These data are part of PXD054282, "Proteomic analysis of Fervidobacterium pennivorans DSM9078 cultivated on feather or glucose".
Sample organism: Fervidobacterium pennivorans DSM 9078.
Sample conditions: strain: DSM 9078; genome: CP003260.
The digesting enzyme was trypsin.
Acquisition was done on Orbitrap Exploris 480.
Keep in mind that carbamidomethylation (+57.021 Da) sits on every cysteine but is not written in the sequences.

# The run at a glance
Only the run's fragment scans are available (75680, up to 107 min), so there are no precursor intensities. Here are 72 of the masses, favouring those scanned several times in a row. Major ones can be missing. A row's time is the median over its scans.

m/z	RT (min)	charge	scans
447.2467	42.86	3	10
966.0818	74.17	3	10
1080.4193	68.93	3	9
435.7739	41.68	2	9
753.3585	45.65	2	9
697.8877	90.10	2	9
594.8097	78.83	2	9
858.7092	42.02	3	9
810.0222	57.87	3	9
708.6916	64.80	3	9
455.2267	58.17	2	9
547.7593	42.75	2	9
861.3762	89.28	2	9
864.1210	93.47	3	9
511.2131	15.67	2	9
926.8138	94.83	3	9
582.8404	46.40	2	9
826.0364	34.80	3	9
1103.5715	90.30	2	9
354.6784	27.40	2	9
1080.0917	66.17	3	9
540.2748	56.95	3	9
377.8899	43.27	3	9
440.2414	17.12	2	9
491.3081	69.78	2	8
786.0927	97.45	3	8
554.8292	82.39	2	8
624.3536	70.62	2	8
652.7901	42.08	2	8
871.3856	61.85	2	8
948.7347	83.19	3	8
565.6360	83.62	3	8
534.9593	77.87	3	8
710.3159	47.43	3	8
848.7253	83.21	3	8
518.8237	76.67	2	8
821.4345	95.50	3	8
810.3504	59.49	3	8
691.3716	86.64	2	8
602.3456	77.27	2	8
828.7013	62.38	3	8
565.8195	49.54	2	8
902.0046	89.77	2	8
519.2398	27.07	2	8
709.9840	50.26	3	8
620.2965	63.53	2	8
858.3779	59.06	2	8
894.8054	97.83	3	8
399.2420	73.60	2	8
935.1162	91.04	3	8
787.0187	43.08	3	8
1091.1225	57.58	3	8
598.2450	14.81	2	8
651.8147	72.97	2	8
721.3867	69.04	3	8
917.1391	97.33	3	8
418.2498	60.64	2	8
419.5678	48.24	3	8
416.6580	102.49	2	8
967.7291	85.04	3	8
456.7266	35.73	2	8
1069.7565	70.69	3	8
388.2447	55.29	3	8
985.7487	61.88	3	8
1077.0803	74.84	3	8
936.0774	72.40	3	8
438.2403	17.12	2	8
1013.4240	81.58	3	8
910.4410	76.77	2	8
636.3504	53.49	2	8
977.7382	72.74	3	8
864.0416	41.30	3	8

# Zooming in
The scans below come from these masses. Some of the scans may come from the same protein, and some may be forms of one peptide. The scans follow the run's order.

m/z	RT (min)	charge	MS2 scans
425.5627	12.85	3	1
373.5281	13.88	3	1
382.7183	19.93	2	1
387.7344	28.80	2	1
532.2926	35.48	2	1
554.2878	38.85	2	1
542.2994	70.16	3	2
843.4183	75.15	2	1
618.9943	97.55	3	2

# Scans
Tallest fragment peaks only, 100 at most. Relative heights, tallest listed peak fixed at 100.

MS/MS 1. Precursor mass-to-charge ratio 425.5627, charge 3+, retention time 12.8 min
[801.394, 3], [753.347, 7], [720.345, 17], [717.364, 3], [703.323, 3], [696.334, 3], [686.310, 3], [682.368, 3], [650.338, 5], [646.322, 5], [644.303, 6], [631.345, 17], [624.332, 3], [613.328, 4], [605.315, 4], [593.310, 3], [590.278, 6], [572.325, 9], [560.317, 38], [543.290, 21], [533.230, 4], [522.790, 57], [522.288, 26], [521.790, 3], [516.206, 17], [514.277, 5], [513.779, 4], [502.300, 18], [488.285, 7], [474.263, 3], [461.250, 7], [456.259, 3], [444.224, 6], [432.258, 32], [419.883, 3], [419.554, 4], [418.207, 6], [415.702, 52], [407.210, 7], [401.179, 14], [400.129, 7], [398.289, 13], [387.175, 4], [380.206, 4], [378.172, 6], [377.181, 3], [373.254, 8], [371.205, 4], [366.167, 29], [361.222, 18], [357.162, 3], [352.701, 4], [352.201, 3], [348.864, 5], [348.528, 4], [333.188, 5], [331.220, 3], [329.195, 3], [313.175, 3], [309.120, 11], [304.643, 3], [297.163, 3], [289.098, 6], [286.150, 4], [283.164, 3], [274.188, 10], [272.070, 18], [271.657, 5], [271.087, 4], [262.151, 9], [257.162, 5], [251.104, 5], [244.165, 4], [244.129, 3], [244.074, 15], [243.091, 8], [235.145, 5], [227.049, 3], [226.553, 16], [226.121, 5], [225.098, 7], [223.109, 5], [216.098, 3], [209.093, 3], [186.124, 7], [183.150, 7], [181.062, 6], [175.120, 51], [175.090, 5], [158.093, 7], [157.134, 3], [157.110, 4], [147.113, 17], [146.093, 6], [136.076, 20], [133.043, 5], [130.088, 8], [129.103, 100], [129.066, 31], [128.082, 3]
Matched peaks:
ion	m/z
y1	175.120
y4	488.285
y5++	313.175
y6	682.368
b2	286.150
b4	456.259
b5++	297.163
b6	650.338
y1-H2O	157.110
y1-NH3	158.093
Best hit: REIGHGHLAER, highly likely

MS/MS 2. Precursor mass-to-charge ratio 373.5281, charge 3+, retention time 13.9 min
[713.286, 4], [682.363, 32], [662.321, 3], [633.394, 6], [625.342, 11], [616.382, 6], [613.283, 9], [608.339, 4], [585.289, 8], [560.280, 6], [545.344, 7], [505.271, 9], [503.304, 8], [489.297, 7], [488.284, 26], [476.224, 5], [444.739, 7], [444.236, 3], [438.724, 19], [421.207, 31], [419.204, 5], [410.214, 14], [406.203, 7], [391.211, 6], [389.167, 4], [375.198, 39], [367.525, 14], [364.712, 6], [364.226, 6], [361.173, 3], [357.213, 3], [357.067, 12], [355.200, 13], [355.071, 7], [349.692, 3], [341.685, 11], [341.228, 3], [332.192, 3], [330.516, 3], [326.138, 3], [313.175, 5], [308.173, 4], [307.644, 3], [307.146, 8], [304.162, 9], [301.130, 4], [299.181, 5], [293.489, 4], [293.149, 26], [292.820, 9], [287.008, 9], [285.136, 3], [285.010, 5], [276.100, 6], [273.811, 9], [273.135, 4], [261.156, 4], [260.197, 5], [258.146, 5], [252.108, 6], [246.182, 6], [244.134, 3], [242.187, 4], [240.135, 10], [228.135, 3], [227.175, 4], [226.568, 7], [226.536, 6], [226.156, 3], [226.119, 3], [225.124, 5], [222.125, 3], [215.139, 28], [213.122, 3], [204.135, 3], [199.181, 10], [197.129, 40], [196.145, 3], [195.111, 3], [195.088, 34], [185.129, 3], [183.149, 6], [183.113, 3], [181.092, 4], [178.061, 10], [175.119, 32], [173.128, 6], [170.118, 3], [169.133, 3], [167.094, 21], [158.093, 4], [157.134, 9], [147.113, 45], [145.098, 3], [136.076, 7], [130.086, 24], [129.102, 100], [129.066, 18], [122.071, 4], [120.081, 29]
Against scan 1, this peptide measures about 156.10 Da lighter. Recurring here: scan 1's y1, y4, y5++ and y6.
Matched peaks:
ion	m/z
y1	175.119
y2	304.162
y3	375.198
y4	488.284
y5	625.342
y5++	313.175
y6	682.363
y6++	341.685
y7++	410.214
y7+++	273.811
y8++	438.724
y8+++	292.820
y9+++	330.516
y1-NH3	158.093
b2-H2O	225.124
b4-H2O	419.204
b5-H2O	476.224
b6-H2O	613.283
b6-H2O++	307.146
a2	215.139
parent-H2O+++	367.525
internal GHG	252.108
internal IGH	308.173
internal GHGH	389.167
Best hit: EIGHGHLAER, almost certain

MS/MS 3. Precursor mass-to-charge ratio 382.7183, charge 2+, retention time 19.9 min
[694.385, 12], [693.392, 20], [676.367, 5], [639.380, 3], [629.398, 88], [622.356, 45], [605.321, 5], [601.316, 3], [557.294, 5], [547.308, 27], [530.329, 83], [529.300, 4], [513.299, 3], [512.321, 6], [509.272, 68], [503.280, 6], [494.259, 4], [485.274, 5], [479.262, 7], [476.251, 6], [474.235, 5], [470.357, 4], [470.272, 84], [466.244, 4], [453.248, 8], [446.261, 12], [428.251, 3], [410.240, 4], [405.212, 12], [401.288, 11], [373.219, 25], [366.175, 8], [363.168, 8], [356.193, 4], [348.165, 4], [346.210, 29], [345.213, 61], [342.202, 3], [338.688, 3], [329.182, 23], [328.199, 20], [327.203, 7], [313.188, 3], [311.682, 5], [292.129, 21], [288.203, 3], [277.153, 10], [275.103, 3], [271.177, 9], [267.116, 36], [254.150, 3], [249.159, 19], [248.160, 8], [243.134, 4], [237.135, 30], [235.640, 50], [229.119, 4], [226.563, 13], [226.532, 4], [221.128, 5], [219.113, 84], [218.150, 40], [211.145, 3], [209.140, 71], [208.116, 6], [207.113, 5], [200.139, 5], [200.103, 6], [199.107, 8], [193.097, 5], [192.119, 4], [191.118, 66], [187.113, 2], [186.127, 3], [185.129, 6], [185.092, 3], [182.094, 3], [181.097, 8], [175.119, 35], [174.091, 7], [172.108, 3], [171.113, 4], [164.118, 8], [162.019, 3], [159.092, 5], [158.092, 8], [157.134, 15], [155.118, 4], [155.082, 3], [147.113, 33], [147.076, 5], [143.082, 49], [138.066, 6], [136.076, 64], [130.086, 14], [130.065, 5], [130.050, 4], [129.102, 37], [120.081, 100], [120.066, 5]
Matched peaks:
ion	m/z
y1	147.113
y2	218.150
y3	346.210
y4	509.272
y5	622.356
y5++	311.682
y6	693.392
b2	143.082
y1-H2O	129.102
y1-NH3	130.086
y2-H2O	200.139
y3-H2O	328.199
y3-NH3	329.182
y6-NH3	676.367
y6-NH3++	338.688
internal YQA	363.168
internal LYQ	405.212
internal ALYQ	476.251
imm Y	136.076
Best hit: AALYQAK, almost certain

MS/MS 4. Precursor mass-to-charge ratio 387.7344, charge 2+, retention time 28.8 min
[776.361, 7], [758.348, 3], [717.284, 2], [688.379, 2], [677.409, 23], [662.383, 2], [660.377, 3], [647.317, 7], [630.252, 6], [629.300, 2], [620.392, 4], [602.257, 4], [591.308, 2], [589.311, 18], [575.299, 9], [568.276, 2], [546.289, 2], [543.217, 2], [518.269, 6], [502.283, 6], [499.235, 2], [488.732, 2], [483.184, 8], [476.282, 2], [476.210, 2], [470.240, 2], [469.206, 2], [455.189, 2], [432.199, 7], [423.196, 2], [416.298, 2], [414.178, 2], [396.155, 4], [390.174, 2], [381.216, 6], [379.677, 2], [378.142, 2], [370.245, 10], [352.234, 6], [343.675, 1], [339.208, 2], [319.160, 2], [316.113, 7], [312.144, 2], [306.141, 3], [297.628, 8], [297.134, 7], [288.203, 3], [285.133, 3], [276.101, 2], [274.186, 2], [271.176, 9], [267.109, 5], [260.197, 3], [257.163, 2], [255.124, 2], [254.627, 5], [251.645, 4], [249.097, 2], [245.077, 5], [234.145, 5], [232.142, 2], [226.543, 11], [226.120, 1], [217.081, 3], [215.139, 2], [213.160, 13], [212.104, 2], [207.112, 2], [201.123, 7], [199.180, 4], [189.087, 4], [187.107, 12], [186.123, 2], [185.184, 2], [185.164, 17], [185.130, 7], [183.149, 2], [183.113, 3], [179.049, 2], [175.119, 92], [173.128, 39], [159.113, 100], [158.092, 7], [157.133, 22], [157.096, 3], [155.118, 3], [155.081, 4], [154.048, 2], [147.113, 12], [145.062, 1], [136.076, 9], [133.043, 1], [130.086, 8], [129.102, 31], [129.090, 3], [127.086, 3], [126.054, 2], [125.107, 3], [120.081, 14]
Matched peaks:
ion	m/z
y1	175.119
y3	416.298
y5	620.392
y6	677.409
y6++	339.208
b2	155.081
b3	212.104
y1-NH3	158.092
y6-NH3	660.377
a2	127.086
imm F	120.081
Best hit: PGGFIKR, highly likely

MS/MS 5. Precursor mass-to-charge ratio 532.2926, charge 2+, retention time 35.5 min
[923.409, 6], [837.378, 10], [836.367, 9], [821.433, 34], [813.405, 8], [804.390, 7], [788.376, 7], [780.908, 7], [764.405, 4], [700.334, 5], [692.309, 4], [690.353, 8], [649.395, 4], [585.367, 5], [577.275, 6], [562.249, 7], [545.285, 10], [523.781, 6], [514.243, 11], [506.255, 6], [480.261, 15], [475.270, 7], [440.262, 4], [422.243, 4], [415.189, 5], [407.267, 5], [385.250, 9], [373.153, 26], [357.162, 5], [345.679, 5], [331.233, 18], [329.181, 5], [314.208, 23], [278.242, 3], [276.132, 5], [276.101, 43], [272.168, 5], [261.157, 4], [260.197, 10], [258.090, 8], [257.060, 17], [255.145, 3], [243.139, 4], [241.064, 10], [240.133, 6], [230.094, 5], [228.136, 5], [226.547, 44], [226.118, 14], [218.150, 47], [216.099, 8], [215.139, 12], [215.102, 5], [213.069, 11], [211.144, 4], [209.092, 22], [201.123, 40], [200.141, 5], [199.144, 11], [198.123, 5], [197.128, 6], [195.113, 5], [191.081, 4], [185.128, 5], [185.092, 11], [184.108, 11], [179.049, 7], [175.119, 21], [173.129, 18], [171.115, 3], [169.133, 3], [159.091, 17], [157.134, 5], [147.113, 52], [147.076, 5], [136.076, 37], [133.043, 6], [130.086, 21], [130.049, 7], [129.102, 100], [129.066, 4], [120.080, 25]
Matched peaks:
ion	m/z
y1	147.113
y2	260.197
y3	407.267
y5	649.395
y6	764.405
y7	821.433
y8++	475.270
b4	415.189
b7	804.390
y1-H2O	129.102
y1-NH3	130.086
b2-NH3	226.118
a3	272.168
parent-NH3++	523.781
imm F	120.080
Best hit: NKGDELFLK, almost certain

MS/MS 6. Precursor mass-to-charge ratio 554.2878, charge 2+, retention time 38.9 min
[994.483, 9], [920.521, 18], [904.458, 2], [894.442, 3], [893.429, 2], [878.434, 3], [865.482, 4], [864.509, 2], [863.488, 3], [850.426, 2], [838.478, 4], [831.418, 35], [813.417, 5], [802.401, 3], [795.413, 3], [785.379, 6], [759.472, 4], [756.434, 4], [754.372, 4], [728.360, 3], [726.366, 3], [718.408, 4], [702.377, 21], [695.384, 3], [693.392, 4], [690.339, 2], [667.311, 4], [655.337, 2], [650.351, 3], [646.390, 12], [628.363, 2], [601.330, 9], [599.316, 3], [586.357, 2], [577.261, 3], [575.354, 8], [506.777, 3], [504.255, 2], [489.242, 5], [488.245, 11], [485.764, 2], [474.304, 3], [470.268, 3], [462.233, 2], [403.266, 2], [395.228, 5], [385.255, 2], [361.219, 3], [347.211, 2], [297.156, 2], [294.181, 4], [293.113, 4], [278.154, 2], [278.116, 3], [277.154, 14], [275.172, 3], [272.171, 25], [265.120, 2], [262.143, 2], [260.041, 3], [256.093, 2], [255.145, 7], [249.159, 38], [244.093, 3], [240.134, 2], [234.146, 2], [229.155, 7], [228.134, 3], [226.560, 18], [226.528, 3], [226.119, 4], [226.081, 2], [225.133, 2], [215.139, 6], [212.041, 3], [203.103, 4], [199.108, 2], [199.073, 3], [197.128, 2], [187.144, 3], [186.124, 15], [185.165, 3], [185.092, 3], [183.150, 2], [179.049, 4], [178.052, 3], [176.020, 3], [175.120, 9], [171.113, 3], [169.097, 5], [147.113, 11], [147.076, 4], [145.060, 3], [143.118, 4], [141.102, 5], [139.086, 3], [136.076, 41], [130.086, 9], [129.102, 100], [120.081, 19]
Matched peaks:
ion	m/z
y1	175.120
y2	272.171
y4	488.245
y5	601.330
y6	702.377
y7	831.418
y8	994.483
b2	277.154
y2-NH3	255.145
y7-H2O	813.417
a2	249.159
imm Y	136.076
Best hit: LYETISEPR, almost certain

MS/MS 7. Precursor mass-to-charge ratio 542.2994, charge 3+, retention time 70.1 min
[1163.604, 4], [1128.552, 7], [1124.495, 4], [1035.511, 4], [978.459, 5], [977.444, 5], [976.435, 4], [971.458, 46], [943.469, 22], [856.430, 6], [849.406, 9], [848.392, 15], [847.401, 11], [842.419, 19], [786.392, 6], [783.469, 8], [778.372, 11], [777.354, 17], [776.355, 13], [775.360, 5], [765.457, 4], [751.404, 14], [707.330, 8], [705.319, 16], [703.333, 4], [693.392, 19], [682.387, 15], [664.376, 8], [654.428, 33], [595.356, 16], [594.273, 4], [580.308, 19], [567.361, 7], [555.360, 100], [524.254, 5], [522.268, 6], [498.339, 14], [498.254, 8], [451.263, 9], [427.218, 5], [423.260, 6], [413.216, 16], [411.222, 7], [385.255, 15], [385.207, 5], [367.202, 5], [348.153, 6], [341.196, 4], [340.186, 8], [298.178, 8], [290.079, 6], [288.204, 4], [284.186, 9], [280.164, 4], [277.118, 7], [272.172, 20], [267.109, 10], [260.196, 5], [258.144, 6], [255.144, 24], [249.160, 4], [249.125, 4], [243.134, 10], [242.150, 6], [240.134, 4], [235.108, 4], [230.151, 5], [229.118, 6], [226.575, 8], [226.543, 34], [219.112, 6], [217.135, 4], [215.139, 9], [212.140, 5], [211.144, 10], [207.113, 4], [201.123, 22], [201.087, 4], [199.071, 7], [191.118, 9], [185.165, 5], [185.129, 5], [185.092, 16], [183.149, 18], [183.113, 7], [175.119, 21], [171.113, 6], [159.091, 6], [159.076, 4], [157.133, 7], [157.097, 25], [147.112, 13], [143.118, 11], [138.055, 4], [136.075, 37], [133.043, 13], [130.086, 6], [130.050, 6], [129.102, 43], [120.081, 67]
Matched peaks:
ion	m/z
y1	175.119
y2	272.172
y3	385.255
y4	498.339
y5	555.360
y6	654.428
y7	783.469
b2	229.118
b5	595.356
b5++	298.178
b6	682.387
b7	842.419
b8	971.458
y2-NH3	255.144
y7-H2O	765.457
b6-H2O	664.376
a2	201.123
a5	567.361
a8	943.469
imm C(cam)	133.043
Best hit: DIRPISCEVGLLPR, almost certain
Probable co-eluting peptide: SPLEAFEAAYEHEK [z=3] - y1 147.112, b2 185.092, y3 413.216, b4 427.218, b5 498.254, y5 705.319, y6 776.355, y8 976.435

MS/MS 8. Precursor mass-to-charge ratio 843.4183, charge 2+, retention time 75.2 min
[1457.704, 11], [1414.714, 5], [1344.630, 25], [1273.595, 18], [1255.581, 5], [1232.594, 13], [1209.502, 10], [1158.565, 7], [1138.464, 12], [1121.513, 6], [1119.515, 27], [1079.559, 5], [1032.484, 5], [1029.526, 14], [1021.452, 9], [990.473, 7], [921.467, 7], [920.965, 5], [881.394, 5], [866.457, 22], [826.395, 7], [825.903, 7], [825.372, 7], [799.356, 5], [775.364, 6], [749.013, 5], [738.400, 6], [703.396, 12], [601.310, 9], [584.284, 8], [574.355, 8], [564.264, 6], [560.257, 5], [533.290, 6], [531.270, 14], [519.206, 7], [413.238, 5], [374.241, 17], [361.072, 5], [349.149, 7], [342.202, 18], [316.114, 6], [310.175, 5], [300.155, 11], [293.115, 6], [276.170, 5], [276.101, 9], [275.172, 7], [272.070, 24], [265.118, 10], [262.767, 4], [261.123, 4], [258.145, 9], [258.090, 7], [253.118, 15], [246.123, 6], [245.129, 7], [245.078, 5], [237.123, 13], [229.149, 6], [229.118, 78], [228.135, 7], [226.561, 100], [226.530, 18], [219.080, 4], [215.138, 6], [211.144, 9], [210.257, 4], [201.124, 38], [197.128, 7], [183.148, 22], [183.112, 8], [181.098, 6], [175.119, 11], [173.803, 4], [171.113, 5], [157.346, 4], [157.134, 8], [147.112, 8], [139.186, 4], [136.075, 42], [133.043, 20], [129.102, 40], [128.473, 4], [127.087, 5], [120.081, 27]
Matched peaks:
ion	m/z
y1	147.112
y2	275.172
y3	374.241
y5	574.355
y6	703.396
y7	866.457
y8	1029.526
y9	1158.565
y10	1273.595
y11	1344.630
y12	1457.704
b2	229.118
b3	342.202
b4	413.238
y1-H2O	129.102
y2-NH3	258.145
y10-H2O	1255.581
a2	201.124
internal LAD	300.155
internal ADE	316.114
imm Y	136.075
Best hit: VELADEYYESIVQK, almost certain

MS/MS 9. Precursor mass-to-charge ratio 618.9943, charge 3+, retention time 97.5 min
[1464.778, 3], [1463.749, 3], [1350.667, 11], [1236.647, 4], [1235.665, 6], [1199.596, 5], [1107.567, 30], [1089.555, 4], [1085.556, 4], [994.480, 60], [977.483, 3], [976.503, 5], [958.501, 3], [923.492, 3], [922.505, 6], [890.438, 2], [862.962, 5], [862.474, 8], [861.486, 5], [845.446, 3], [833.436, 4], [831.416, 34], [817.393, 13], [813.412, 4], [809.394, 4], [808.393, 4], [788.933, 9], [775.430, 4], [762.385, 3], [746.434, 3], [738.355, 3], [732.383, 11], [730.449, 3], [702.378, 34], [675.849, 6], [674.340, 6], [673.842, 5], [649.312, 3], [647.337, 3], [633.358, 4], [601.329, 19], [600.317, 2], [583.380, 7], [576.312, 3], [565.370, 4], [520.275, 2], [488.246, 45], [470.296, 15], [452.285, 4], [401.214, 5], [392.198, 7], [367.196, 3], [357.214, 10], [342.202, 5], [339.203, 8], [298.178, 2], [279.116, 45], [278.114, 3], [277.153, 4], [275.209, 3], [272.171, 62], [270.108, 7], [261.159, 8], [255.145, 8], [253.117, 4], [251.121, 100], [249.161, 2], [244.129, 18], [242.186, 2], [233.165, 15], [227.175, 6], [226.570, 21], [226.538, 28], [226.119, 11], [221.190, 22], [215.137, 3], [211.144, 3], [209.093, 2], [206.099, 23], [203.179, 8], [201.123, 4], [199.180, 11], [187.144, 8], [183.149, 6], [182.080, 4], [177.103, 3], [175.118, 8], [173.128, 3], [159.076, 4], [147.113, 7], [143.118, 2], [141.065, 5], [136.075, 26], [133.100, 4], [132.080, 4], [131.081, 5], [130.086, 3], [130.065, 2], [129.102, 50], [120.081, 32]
Relative to scan 6, the neutral mass is about 747.40 Da heavier. The peaks in common include that scan's y1, y2, y4, y5, y6, y7 and y8.
Matched peaks:
ion	m/z
y1	175.118
y2	272.171
y3	401.214
y4	488.246
y5	601.329
y6	702.378
y7	831.416
y8	994.480
y9	1107.567
y10	1235.665
y11	1350.667
y11++	675.849
y12	1463.749
y12++	732.383
y13++	788.933
y14++	862.474
b2	279.116
b3	392.198
b7	861.486
y2-NH3	255.145
y7-H2O	813.412
y9-H2O	1089.555
b10-H2O	1236.647
a2	251.121
internal IS-CO	173.128
internal TI-CO	187.144
internal IL-CO	199.180
internal IS	201.123
internal TI	215.137
internal IL	227.175
internal FI-CO	233.165
internal KL	242.186
internal DK	244.129
internal LY-CO	249.161
internal FI	261.159
internal LY	277.153
internal ILD	342.202
internal LDK	357.214
internal ILDK	470.296
internal DKLY	520.275
imm F	120.081
imm Y	136.075
Best hit: MFILDKLYETISEPR, almost certain

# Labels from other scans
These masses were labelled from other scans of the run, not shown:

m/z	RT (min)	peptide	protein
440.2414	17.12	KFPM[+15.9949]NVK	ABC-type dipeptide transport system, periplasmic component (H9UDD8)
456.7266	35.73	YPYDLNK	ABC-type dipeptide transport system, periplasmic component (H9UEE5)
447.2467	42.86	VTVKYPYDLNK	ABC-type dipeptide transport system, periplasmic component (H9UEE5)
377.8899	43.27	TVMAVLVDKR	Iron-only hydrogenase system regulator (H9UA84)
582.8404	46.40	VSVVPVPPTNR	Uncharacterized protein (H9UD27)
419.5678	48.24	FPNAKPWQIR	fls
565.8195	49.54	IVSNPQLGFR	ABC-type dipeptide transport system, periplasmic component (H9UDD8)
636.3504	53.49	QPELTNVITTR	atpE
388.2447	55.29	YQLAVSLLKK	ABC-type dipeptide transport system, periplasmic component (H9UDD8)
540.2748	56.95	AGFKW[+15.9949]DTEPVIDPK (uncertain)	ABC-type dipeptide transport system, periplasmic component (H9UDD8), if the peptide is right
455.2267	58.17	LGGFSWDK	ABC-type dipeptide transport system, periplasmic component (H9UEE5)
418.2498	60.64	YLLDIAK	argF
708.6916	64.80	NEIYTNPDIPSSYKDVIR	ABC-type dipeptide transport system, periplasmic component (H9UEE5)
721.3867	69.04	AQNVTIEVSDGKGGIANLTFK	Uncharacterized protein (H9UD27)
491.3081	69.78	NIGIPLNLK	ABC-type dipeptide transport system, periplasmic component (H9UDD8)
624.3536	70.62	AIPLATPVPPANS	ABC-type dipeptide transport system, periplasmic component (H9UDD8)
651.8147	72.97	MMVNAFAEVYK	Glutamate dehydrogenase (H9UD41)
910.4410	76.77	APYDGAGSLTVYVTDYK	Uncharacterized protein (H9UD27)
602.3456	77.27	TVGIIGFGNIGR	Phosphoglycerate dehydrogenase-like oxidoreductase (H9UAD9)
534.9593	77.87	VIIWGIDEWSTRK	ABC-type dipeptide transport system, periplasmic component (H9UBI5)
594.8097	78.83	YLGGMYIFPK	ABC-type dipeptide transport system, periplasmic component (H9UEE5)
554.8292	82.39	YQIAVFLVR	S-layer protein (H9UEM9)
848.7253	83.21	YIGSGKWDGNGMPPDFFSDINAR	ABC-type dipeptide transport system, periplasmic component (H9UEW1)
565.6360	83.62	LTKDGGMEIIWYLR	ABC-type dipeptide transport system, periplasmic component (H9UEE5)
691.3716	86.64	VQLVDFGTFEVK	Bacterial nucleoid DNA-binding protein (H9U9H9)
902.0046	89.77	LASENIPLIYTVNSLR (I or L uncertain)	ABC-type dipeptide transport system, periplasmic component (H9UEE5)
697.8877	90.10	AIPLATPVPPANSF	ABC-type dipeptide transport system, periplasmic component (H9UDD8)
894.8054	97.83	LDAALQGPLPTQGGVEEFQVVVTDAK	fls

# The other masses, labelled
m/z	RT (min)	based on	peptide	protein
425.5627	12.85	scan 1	REIGHGHLAER	pnp
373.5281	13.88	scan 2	EIGHGHLAER	pnp
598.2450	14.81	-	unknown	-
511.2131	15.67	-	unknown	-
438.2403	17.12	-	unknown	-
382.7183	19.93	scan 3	AALYQAK	pnp
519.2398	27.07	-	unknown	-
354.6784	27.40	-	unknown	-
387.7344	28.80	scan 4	PGGFIKR	pnp
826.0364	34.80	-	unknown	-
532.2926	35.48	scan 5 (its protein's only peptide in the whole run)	NKGDELFLK	nadE (rests on one peptide)
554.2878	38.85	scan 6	LYETISEPR	pnp
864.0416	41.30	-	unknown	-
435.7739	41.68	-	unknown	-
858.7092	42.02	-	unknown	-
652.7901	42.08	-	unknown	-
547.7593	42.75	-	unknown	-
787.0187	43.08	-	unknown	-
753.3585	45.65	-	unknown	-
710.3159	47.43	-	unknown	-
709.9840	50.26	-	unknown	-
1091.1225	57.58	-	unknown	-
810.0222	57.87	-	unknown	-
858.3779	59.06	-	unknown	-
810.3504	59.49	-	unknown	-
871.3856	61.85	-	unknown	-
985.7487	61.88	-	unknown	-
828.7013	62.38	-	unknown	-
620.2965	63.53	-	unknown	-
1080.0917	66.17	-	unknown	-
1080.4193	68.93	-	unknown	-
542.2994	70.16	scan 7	DIRPISCEVGLLPR	pnp
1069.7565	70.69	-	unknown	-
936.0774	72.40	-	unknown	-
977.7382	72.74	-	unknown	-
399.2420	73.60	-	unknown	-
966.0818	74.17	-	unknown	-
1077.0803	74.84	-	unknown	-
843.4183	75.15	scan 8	VELADEYYESIVQK	pnp
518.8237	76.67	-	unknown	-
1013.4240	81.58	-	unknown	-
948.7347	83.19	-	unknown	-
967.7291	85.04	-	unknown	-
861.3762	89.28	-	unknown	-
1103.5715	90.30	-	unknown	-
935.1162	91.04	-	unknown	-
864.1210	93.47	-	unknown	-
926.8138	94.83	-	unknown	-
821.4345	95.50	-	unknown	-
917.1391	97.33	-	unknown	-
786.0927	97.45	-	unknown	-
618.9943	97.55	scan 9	MFILDKLYETISEPR	pnp
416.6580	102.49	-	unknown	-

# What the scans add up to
- Scans 1, 2, 3, 4, 6, 7, 8 and 9: 8 peptides of Polyribonucleotide nucleotidyltransferase (pnp, H9U9Z9). These scans cover residues 73-79, 267-280, 329-342, 404-414, 526-532 and 536-550 of its 694 residues.